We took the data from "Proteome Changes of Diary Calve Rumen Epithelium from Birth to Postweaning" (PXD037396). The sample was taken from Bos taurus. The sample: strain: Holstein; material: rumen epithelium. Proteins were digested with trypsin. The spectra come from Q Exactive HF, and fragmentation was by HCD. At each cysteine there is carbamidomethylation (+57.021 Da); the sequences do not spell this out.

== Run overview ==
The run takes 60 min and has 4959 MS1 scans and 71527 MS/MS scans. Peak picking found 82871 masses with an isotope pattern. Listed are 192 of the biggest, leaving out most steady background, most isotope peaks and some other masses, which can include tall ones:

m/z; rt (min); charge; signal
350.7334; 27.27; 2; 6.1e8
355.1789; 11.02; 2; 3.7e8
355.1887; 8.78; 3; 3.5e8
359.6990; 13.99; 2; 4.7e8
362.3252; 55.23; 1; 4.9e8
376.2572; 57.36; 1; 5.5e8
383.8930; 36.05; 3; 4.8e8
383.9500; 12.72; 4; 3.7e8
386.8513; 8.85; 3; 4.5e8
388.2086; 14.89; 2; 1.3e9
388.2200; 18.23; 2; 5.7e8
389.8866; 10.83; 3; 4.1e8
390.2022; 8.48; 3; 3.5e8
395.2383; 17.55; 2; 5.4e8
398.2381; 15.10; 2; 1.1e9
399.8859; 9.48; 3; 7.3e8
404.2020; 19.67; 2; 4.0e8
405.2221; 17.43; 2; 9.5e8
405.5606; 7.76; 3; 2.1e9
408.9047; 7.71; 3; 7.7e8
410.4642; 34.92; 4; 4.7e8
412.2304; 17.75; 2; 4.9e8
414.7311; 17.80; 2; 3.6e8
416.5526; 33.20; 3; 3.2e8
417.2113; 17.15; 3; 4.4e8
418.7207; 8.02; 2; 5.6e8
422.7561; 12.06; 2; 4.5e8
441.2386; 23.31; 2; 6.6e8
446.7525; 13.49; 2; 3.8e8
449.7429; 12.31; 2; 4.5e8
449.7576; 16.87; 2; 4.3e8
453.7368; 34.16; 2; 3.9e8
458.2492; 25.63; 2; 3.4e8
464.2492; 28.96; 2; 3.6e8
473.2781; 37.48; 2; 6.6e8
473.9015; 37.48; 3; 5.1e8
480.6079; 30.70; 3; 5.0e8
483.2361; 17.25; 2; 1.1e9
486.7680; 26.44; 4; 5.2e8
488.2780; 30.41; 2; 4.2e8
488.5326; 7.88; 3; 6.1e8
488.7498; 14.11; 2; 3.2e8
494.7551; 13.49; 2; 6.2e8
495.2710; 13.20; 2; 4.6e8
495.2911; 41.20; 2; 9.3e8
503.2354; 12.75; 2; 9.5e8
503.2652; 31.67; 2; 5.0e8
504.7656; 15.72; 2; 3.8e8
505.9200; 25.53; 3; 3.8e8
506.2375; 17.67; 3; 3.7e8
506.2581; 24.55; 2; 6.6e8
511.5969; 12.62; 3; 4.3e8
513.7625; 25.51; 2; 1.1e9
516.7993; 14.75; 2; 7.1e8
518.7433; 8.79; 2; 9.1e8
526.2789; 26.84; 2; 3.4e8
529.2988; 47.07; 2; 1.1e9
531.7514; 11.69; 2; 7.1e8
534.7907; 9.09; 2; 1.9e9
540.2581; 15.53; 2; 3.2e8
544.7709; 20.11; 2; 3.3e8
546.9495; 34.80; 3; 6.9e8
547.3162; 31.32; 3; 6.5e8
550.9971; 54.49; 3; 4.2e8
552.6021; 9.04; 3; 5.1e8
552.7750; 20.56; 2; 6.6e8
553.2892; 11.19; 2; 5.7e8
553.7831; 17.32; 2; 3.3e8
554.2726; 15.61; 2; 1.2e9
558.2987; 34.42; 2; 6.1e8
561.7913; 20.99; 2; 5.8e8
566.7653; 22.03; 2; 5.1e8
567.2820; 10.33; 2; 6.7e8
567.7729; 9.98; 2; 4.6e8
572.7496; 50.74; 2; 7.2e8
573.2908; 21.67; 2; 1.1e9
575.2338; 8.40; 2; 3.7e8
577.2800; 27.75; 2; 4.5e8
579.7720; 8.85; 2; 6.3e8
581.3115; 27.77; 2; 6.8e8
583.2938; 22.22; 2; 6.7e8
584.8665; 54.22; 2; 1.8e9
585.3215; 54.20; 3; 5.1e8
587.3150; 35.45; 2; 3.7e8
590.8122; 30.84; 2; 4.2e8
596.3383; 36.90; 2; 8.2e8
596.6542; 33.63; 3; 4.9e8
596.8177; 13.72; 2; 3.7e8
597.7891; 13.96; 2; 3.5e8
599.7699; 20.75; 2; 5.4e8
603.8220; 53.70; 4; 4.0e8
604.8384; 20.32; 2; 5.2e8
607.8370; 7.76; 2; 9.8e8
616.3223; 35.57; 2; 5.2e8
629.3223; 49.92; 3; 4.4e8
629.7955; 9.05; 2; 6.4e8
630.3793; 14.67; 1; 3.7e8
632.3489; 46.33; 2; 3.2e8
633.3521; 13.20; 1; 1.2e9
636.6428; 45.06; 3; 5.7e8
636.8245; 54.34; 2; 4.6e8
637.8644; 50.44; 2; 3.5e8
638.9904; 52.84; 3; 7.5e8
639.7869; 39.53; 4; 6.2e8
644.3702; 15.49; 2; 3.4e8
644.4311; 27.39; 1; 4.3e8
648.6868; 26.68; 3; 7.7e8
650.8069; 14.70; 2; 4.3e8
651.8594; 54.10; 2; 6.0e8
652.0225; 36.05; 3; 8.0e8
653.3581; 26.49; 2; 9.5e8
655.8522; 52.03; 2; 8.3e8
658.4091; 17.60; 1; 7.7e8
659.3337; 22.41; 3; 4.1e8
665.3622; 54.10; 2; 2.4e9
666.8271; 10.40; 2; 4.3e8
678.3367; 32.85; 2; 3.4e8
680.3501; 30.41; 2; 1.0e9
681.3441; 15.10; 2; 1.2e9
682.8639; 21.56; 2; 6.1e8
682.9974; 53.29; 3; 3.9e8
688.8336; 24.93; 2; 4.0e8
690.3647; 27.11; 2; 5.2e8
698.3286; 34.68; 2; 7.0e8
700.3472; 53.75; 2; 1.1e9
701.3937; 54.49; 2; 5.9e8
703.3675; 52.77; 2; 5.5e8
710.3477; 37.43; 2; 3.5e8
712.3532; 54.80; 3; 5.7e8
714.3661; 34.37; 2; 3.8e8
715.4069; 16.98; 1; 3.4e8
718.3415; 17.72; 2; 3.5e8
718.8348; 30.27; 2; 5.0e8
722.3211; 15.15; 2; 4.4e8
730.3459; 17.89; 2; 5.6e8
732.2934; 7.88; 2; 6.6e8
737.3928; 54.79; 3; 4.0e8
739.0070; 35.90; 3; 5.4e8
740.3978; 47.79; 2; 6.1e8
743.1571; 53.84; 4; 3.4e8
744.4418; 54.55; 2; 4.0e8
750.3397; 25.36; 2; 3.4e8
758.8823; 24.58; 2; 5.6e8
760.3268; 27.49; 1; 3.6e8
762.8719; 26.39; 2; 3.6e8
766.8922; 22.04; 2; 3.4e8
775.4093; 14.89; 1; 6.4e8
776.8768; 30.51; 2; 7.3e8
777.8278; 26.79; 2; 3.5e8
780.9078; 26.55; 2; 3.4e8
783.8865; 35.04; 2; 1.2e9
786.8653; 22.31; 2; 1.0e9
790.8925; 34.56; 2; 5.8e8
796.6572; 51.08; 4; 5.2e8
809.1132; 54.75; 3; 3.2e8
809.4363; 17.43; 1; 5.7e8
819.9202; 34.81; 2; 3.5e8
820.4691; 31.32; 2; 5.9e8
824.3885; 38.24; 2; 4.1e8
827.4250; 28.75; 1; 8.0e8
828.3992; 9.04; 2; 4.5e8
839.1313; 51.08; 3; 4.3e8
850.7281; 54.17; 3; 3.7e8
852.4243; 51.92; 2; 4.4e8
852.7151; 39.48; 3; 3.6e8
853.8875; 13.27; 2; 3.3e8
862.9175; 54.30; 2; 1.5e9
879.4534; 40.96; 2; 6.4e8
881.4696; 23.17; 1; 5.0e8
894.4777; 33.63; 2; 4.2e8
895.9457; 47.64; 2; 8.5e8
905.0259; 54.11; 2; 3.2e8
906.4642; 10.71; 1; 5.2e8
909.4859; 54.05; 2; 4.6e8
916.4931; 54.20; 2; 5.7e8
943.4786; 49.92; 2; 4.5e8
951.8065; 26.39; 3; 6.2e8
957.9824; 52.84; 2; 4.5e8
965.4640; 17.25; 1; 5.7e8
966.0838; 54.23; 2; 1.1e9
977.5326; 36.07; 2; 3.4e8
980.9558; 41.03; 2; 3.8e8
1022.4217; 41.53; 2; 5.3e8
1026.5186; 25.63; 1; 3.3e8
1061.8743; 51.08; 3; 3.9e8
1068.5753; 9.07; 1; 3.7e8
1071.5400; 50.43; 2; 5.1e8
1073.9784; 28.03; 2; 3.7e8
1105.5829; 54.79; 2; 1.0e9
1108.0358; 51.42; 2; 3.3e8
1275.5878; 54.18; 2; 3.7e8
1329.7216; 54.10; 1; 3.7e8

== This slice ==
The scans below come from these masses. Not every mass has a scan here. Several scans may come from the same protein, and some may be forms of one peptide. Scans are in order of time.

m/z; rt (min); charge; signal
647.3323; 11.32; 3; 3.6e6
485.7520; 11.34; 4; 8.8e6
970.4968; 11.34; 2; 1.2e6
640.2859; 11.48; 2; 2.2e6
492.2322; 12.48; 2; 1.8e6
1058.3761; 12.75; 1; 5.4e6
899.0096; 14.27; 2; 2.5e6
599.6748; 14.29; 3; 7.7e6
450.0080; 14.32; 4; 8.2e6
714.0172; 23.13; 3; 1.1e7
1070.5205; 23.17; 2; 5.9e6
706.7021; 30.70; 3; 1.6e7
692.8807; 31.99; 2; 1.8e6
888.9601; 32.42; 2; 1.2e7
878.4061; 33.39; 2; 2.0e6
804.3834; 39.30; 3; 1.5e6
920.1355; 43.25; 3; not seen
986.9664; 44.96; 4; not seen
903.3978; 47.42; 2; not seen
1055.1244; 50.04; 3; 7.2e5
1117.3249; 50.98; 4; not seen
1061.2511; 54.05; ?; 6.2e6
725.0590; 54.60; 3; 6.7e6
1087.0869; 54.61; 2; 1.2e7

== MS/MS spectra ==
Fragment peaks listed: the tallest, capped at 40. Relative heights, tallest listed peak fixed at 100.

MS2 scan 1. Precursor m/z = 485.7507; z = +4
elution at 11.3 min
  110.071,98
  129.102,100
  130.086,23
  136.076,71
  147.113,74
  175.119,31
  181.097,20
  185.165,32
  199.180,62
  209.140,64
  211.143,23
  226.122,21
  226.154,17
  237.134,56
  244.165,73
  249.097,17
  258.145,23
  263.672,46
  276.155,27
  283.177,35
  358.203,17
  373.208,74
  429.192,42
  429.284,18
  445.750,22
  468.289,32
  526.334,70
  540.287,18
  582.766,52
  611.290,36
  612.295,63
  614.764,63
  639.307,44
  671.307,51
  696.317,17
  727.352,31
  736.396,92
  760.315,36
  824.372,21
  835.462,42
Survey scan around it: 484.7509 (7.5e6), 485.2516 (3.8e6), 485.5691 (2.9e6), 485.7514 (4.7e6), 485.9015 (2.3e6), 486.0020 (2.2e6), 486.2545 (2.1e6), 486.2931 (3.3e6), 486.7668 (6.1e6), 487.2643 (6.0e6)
Best match: YQHLLDDNKEGTPGKPK
Certainty: 90%
Could also be: -
Protein: Calpastatin (Q9XSX1)
Peaks accounted for:
m/z 147.113: y1
m/z 244.165: y2
m/z 429.284: y4
m/z 526.334: y5
m/z 263.672: y5++
m/z 429.192: b3
m/z 129.102: y1-H2O
m/z 130.086: y1-NH3
m/z 226.154: y2-H2O
m/z 283.177: int PGK
m/z 110.071: immonium H
m/z 136.076: immonium Y

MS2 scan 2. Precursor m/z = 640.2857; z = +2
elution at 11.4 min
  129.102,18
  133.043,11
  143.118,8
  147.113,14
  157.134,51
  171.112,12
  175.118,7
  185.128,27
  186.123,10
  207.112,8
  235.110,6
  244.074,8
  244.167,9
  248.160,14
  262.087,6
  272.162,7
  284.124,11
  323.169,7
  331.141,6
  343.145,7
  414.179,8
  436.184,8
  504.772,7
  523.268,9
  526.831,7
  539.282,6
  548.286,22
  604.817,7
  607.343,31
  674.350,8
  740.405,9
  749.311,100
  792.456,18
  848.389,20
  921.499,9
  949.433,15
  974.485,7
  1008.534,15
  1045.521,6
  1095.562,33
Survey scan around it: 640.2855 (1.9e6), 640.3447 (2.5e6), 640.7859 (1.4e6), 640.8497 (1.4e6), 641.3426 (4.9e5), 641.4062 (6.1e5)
Best match: VACTVPSECEK
Certainty: 99%
Could also be: -
Protein: Sodium/glucose cotransporter 1 (SLC5A1, F1MD24)
Peaks accounted for:
m/z 147.113: y1
m/z 436.184: y3
m/z 749.311: y6
m/z 848.389: y7
m/z 949.433: y8
m/z 171.112: b2
m/z 331.141: b3
m/z 129.102: y1-H2O
m/z 414.179: b4-H2O
m/z 143.118: a2
m/z 133.043: immonium C(cam)

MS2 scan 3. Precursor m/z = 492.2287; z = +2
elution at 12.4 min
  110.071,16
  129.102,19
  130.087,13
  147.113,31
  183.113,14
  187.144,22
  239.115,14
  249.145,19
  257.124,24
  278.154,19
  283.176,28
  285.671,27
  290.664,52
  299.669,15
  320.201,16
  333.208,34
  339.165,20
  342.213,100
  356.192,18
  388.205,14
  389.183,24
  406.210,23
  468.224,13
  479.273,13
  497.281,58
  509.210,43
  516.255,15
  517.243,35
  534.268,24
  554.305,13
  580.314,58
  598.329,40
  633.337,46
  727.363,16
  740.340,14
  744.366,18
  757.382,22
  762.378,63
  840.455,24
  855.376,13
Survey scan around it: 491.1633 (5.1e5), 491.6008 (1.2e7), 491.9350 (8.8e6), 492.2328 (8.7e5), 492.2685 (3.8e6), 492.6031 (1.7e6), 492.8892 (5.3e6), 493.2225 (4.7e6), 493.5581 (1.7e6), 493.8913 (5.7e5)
Best match: KQMEYER
Certainty: 85%
Could also be: -
Protein: ATP-binding cassette sub-family F member 1 (ABCF1, A0A3Q1NB13)
Peaks accounted for:
m/z 855.376: y6
m/z 388.205: b3
m/z 517.243: b4
Likely co-fragmented peptide: RKPDTIEVQQMK, 3+, precursor 491.60. Ions: y1 147.113, y2 278.154, y3 406.210, b4 497.281, y4 534.268, b5 598.329, y5 633.337, y6 762.378, b7 840.455

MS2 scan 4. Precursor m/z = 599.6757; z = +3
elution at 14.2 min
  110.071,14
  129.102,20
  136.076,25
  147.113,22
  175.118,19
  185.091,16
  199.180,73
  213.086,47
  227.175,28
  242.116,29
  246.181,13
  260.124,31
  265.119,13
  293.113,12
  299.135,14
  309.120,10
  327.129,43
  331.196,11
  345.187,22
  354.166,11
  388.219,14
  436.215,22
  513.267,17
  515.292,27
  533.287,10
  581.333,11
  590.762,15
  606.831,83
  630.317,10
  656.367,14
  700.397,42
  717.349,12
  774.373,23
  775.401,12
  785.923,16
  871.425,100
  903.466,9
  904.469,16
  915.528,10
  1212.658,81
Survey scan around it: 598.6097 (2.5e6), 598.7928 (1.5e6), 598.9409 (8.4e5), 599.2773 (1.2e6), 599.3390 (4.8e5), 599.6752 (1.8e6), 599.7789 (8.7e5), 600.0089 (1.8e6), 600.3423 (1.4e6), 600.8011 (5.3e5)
Best match: LLTSAVPAESKPSKPSGK
Certainty: 90%
Could also be: -
Protein: Calpastatin (Q9XSX1)
Peaks accounted for:
m/z 147.113: y1
m/z 388.219: y4
m/z 700.397: y7
m/z 915.528: y9
m/z 1212.658: y12
m/z 606.831: y12++
m/z 656.367: y13++
m/z 785.923: y16++
m/z 227.175: b2
m/z 129.102: y1-H2O
m/z 199.180: a2
m/z 242.116: int PSG
m/z 260.124: int TSA
m/z 513.267: int PAESK

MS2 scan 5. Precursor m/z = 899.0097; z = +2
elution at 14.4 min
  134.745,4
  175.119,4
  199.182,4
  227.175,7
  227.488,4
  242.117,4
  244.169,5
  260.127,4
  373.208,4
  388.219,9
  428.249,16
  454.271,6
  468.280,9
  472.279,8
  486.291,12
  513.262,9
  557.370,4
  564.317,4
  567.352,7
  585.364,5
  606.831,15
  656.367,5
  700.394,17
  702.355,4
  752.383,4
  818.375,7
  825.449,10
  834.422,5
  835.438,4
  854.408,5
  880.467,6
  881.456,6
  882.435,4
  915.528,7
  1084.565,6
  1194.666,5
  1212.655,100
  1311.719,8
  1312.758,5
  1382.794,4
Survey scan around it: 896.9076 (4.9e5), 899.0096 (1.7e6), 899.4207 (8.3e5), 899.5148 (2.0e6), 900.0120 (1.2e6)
Same neutral mass as scan 4, in a different charge state and at about the same time. Recurring here: scan 4's b2, y4, y7, y9, y12, y12++ and y13++.
Best match: LLTSAVPAESKPSKPSGK
Certainty: 90%
Could also be: -
Protein: Calpastatin (Q9XSX1)
Peaks accounted for:
m/z 388.219: y4
m/z 700.394: y7
m/z 915.528: y9
m/z 1212.655: y12
m/z 606.831: y12++
m/z 1311.719: y13
m/z 656.367: y13++
m/z 227.175: b2
m/z 486.291: b5
m/z 585.364: b6
m/z 1194.666: b12
m/z 468.280: b5-H2O
m/z 567.352: b6-H2O
m/z 199.182: a2
m/z 373.208: int LTSA
m/z 513.262: int PAESK

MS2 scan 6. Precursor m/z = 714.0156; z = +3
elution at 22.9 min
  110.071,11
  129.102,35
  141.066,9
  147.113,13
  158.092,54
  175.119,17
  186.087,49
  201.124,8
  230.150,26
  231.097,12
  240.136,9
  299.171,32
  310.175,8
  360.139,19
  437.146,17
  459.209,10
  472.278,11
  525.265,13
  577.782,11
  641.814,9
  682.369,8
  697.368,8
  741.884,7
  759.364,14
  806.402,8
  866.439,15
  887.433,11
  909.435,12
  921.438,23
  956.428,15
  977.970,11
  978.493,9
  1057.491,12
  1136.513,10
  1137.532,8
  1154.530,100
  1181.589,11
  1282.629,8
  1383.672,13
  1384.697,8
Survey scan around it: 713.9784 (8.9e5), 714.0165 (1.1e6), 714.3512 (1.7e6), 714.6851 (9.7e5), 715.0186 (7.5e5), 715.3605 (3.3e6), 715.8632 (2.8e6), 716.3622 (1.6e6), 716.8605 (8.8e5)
Best match: NALTEEVTKPTGSTADQSYK
Certainty: 99%
Could also be: -
Protein: Dehydrogenase/reductase (SDR family) member 7 (DHRS7, Q24K14)
Peaks accounted for:
m/z 147.113: y1
m/z 310.175: y2
m/z 525.265: y4
m/z 956.428: y9
m/z 1154.530: y11
m/z 1282.629: y12
m/z 641.814: y12++
m/z 1383.672: y13
m/z 806.402: y15++
m/z 921.438: y17++
m/z 977.970: y18++
m/z 186.087: b2
m/z 299.171: b3
m/z 129.102: y1-H2O
m/z 1136.513: y11-H2O
m/z 158.092: a2
m/z 201.124: int VT
m/z 230.150: int TK
m/z 231.097: int TE
m/z 360.139: int TEE
m/z 459.209: int TEEV

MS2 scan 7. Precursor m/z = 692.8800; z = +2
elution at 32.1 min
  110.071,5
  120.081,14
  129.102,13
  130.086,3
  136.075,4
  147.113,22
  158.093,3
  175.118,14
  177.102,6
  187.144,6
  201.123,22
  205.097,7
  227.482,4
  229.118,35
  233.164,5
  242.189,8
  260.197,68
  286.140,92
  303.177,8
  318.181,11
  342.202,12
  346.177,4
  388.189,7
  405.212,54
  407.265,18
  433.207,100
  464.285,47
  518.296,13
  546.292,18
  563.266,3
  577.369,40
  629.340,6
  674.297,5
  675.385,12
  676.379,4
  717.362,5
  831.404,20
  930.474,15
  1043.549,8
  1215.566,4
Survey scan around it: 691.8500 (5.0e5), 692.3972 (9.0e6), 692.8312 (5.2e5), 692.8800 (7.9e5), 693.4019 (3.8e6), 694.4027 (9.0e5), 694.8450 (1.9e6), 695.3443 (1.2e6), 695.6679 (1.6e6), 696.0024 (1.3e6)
Best match: IDILVNNGGVSQR
Certainty: 99%
Could also be: -
Protein: Dehydrogenase/reductase (SDR family) member 7 (DHRS7, Q24K14)
Peaks accounted for:
m/z 175.118: y1
m/z 303.177: y2
m/z 546.292: y5
m/z 717.362: y7
m/z 831.404: y8
m/z 930.474: y9
m/z 1043.549: y10
m/z 229.118: b2
m/z 342.202: b3
m/z 158.093: y1-NH3
m/z 201.123: a2

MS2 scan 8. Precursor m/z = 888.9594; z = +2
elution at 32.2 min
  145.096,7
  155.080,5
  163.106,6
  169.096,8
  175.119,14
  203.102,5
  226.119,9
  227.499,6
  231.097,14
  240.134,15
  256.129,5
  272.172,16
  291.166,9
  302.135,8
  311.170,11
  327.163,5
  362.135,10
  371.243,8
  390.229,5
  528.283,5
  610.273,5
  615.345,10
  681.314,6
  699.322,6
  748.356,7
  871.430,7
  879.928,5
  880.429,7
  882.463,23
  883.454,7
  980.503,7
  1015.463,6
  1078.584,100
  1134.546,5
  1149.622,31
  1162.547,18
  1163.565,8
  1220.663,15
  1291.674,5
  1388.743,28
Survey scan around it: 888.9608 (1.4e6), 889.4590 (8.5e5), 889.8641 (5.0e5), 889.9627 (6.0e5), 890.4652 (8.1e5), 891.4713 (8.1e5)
Best match: TEASPAAAPVPVAEDVPR
Certainty: 99%
Could also be: -
Protein: Calpastatin (Q9XSX1)
Peaks accounted for:
m/z 175.119: y1
m/z 272.172: y2
m/z 371.243: y3
m/z 882.463: y8
m/z 1078.584: y10
m/z 1149.622: y11
m/z 1220.663: y12
m/z 1388.743: y14
m/z 231.097: b2
m/z 302.135: b3
m/z 699.322: b8
m/z 1291.674: b14
m/z 610.273: b7-H2O
m/z 681.314: b8-H2O
m/z 203.102: a2
m/z 169.096: int PA
m/z 240.134: int PAA
m/z 256.129: int ASP
m/z 311.170: int PAAA

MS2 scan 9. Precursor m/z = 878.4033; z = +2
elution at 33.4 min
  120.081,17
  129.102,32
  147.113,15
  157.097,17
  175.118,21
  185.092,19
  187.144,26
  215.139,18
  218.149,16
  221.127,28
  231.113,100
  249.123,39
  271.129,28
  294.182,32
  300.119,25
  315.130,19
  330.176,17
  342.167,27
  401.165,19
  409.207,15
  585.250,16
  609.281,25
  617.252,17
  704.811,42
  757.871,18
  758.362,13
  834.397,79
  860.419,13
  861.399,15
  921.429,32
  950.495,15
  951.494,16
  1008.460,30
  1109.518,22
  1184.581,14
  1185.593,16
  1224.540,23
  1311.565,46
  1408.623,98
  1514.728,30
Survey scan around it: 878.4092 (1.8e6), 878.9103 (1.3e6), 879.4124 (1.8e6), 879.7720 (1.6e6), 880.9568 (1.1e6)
Best match: FTVPSDTSSPQFEDAK
Certainty: 99%
Could also be: -
Protein: Calpastatin (Q9XSX1)
Peaks accounted for:
m/z 147.113: y1
m/z 218.149: y2
m/z 609.281: y5
m/z 834.397: y7
m/z 921.429: y8
m/z 1008.460: y9
m/z 1109.518: y10
m/z 1224.540: y11
m/z 1311.565: y12
m/z 1408.623: y13
m/z 704.811: y13++
m/z 249.123: b2
m/z 129.102: y1-H2O
m/z 231.113: b2-H2O
m/z 330.176: b3-H2O
m/z 221.127: a2
m/z 157.097: int PS-CO
m/z 185.092: int PS
m/z 300.119: int PSD
m/z 401.165: int PSDT
m/z 617.252: int PQFED
m/z 120.081: immonium F

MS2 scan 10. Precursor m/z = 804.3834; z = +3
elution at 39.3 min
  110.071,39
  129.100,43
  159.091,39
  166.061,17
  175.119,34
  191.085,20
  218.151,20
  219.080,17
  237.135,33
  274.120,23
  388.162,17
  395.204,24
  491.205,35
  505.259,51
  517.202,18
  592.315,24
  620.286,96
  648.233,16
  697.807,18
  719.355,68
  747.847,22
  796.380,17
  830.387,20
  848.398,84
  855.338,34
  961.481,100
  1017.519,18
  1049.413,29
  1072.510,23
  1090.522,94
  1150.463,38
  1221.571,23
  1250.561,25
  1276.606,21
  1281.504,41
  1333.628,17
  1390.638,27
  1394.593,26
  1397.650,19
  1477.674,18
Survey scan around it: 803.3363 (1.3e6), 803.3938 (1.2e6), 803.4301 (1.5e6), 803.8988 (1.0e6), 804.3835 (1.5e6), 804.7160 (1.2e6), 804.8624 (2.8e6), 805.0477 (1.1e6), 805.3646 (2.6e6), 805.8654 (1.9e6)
Best match: KFLLDGDEVIMTGHCQGDGYR
Certainty: 90%
Could also be: -
Protein: Fumarylacetoacetase (FAH, A5PKH3)
Peaks accounted for:
m/z 175.119: y1
m/z 395.204: y3
m/z 855.338: y7
m/z 1049.413: y9
m/z 1150.463: y10
m/z 1281.504: y11
m/z 1394.593: y12
m/z 697.807: y12++
m/z 1017.519: b9
m/z 110.071: immonium H

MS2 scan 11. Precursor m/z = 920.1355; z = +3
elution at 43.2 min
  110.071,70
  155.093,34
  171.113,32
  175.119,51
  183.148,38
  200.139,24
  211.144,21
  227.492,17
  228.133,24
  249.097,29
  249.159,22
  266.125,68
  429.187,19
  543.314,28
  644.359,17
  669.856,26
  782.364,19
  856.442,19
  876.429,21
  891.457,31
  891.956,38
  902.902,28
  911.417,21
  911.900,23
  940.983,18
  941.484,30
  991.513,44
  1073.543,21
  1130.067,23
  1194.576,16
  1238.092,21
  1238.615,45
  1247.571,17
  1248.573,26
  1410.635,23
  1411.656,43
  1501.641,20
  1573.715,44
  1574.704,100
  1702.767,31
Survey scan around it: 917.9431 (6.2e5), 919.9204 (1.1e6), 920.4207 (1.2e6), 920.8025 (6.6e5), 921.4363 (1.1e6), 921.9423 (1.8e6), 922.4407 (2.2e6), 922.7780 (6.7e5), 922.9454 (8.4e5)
Best match: VALSENYTVASVADASLNYRPHPQR
Certainty: 90%
Could also be: -
Protein: E3 ubiquitin/ISG15 ligase TRIM25 (TRIM25, A6QLA8)
Peaks accounted for:
m/z 175.119: y1
m/z 669.856: y11++
m/z 891.457: y16++
m/z 940.983: y17++
m/z 991.513: y18++
m/z 1130.067: y20++
m/z 1194.576: y21++
m/z 1238.092: y22++
m/z 171.113: b2
m/z 110.071: immonium H
m/z 891.956: y16++ iso1
m/z 941.484: y17++ iso1
Likely co-fragmented peptide: HQYYNQEWTLWDR, 2+, precursor 919.92. Ions: b2 266.125, b3 429.187, y6 876.429, y9 1247.571, y10 1410.635, y11 1573.715

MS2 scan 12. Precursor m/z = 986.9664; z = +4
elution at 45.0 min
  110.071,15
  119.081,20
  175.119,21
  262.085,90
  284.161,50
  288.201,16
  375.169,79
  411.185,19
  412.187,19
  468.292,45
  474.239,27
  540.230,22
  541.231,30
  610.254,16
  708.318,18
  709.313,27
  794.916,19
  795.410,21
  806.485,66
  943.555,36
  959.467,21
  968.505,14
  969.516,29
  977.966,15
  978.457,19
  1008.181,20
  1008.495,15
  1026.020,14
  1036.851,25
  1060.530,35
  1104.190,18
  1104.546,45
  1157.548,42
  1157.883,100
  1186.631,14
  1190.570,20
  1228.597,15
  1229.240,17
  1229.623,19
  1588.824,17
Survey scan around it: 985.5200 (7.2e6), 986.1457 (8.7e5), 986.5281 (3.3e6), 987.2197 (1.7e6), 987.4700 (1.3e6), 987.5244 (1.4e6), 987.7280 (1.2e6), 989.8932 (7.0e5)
Best match: TCLVCMASFCQEHLR[Deamidated]PHLDSPAFQDHPLQPPVR
Certainty: 25%
Could also be: TCLVCMASFCQEHLRPHLDSPAFQDHPLQPPVR isolated at M+1, 5%; TCLVCMASFCQ[Deamidated]EHLRPHLDSPAFQDHPLQPPVR, 5%
Protein: E3 ubiquitin/ISG15 ligase TRIM25 (TRIM25, A6QLA8), if the peptide is right
Peaks accounted for, assuming the first:
m/z 175.119: y1
m/z 468.292: y4
m/z 806.485: y7
m/z 943.555: y8
m/z 1186.631: y10
m/z 1588.824: y14
m/z 794.916: y14++
m/z 1026.020: y18++
m/z 1229.623: y21++
m/z 1104.546: y28+++
m/z 1157.883: y29+++
m/z 1228.597: y31+++
m/z 262.085: b2
m/z 375.169: b3
m/z 474.239: b4
m/z 968.505: y17-H2O++
m/z 110.071: immonium H

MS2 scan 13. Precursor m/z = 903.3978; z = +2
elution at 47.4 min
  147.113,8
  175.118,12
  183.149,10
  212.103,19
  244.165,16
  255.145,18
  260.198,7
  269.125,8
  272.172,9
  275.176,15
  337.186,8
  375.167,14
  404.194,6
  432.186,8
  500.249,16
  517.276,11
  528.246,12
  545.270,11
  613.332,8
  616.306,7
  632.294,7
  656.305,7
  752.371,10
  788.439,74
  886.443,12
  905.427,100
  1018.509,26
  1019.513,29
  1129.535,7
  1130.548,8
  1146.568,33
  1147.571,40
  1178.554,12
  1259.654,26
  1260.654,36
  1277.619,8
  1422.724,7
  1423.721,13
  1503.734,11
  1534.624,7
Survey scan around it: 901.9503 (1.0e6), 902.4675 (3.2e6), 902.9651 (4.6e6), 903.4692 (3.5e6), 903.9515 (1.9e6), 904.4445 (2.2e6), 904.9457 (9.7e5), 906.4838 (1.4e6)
Best match: MSCSDPNEAASRVEPR
Certainty: 35%
Could also be: AEEYEFLTPMEEAPK, carrying a sodium ion in place of a proton (+21.982 Da) at an undetermined site, 5%
Peaks accounted for, assuming the first:
m/z 175.118: y1
m/z 272.172: y2
m/z 1534.624: b14
m/z 255.145: y2-NH3

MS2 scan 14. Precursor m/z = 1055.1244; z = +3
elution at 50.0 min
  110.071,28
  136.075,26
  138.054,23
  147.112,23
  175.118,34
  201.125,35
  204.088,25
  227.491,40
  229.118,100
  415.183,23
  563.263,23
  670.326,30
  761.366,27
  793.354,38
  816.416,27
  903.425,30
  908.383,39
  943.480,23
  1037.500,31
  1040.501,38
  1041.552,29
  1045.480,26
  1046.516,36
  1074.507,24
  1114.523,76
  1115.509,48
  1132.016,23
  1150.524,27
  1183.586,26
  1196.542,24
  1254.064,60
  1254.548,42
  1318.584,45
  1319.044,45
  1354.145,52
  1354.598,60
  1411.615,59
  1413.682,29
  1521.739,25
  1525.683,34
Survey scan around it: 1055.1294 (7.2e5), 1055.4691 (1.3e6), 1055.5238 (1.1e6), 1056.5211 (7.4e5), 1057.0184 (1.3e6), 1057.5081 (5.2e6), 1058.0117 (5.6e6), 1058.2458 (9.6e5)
Best match: IDLDAEDEDVQDAREDALEIDTEASEEK
Certainty: 90%
Could also be: -
Protein: Sodium/glucose cotransporter 1 (SLC5A1, F1MD24)
Peaks accounted for:
m/z 147.112: y1
m/z 563.263: y5
m/z 793.354: y7
m/z 908.383: y8
m/z 1150.524: y10
m/z 903.425: y16++
m/z 1074.507: y19++
m/z 1132.016: y20++
m/z 1196.542: y21++
m/z 1254.064: y22++
m/z 1318.584: y23++
m/z 1411.615: y25++
m/z 1525.683: y27++
m/z 229.118: b2
m/z 201.125: a2
m/z 415.183: int DLDA

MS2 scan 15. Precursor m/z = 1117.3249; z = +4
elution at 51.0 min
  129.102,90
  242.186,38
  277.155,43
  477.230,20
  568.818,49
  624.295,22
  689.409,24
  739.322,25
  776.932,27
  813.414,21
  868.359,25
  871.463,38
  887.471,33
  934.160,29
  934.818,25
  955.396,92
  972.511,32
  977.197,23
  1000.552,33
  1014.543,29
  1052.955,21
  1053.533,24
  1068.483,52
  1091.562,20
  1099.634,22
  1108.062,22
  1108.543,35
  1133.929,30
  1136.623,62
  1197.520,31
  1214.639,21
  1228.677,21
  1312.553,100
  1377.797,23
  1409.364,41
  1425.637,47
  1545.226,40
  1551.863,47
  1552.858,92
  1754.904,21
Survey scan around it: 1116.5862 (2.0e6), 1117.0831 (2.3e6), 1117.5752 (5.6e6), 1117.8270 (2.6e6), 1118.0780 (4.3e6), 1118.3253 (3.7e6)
Best match: LKPATDKDGKPLLPEAEEKPKPLSESELIDELSEDFDQSK
Certainty: 90%
Could also be: -
Protein: Calpastatin (Q9XSX1)
Peaks accounted for:
m/z 477.230: y4
m/z 624.295: y5
m/z 739.322: y6
m/z 868.359: y7
m/z 955.396: y8
m/z 1068.483: y9
m/z 1197.520: y10
m/z 1312.553: y11
m/z 1425.637: y12
m/z 1545.226: y27++
m/z 242.186: b2
m/z 1377.797: b13
m/z 689.409: b13++
m/z 1014.543: b28+++
m/z 129.102: y1-H2O

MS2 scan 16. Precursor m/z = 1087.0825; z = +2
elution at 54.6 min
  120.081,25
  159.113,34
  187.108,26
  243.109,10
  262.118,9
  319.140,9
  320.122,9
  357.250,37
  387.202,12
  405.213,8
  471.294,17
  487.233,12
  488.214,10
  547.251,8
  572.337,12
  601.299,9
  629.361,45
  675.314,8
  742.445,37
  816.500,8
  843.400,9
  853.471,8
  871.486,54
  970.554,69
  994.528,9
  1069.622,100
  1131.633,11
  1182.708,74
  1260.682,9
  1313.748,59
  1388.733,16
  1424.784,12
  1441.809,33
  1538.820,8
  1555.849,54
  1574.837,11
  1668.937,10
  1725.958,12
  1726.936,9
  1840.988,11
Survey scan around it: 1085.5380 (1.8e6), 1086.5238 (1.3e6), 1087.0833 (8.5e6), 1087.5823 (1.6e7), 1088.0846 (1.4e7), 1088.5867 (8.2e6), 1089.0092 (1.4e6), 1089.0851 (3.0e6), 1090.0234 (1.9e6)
Best match: SVFNGLNQMIVVELGTNPLK
Certainty: 99%
Could also be: -
Protein: Decorin (DCN, P21793)
Peaks accounted for:
m/z 357.250: y3
m/z 471.294: y4
m/z 572.337: y5
m/z 629.361: y6
m/z 742.445: y7
m/z 871.486: y8
m/z 970.554: y9
m/z 1069.622: y10
m/z 1182.708: y11
m/z 1313.748: y12
m/z 1441.809: y13
m/z 1555.849: y14
m/z 1668.937: y15
m/z 1725.958: y16
m/z 187.108: b2
m/z 853.471: y8-H2O
m/z 1424.784: y13-NH3
m/z 1538.820: y14-NH3
m/z 487.233: b5-H2O
m/z 488.214: b5-NH3
m/z 601.299: b6-NH3
m/z 843.400: b8-NH3
m/z 159.113: a2
m/z 243.109: int NQ
m/z 262.118: int FN
m/z 319.140: int FNG
m/z 120.081: immonium F

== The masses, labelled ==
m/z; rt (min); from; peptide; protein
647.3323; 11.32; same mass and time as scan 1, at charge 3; YQHLLDDNKEGTPGKPK; Calpastatin (Q9XSX1)
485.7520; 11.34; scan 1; YQHLLDDNKEGTPGKPK; Calpastatin (Q9XSX1)
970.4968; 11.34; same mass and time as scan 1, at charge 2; YQHLLDDNKEGTPGKPK; Calpastatin (Q9XSX1)
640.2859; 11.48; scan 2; VACTVPSECEK; SLC5A1
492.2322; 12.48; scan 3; KQMEYER; ABCF1
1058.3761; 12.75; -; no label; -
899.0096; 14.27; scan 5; LLTSAVPAESKPSKPSGK; Calpastatin (Q9XSX1)
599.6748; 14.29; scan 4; LLTSAVPAESKPSKPSGK; Calpastatin (Q9XSX1)
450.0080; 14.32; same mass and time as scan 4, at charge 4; LLTSAVPAESKPSKPSGK; Calpastatin (Q9XSX1)
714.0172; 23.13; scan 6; NALTEEVTKPTGSTADQSYK; DHRS7
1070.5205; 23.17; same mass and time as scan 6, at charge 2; NALTEEVTKPTGSTADQSYK; DHRS7
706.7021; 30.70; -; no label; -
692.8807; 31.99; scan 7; IDILVNNGGVSQR; DHRS7
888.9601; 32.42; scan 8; TEASPAAAPVPVAEDVPR; Calpastatin (Q9XSX1)
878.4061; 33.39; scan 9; FTVPSDTSSPQFEDAK; Calpastatin (Q9XSX1)
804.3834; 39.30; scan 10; KFLLDGDEVIMTGHCQGDGYR; FAH
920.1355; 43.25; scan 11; VALSENYTVASVADASLNYRPHPQR; TRIM25
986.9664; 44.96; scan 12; TCLVCMASFCQEHLR[Deamidated]PHLDSPAFQDHPLQPPVR (only a guess); TRIM25, if the peptide is right
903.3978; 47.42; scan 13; MSCSDPNEAASRVEPR (only a guess); -
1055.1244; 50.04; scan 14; IDLDAEDEDVQDAREDALEIDTEASEEK; SLC5A1
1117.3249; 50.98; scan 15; LKPATDKDGKPLLPEAEEKPKPLSESELIDELSEDFDQSK; Calpastatin (Q9XSX1)
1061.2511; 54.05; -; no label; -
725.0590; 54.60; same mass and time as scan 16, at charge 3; SVFNGLNQMIVVELGTNPLK; DCN
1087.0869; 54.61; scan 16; SVFNGLNQMIVVELGTNPLK; DCN

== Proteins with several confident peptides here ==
- Scans 1, 4, 5, 8, 9 and 15: 5 peptides of Calpastatin (Q9XSX1). These scans cover residues 203-220, 412-451, 463-480, 590-605 and 690-706 of its 786 residues.
- Scans 2 and 14: 2 peptides of Sodium/glucose cotransporter 1 (SLC5A1, F1MD24). These scans cover residues 343-353 and 571-598 of its 664 residues.
- Scans 6 and 7: 2 peptides of Dehydrogenase/reductase (SDR family) member 7 (DHRS7, Q24K14). These scans cover residues 132-144 and 244-263 of its 339 residues.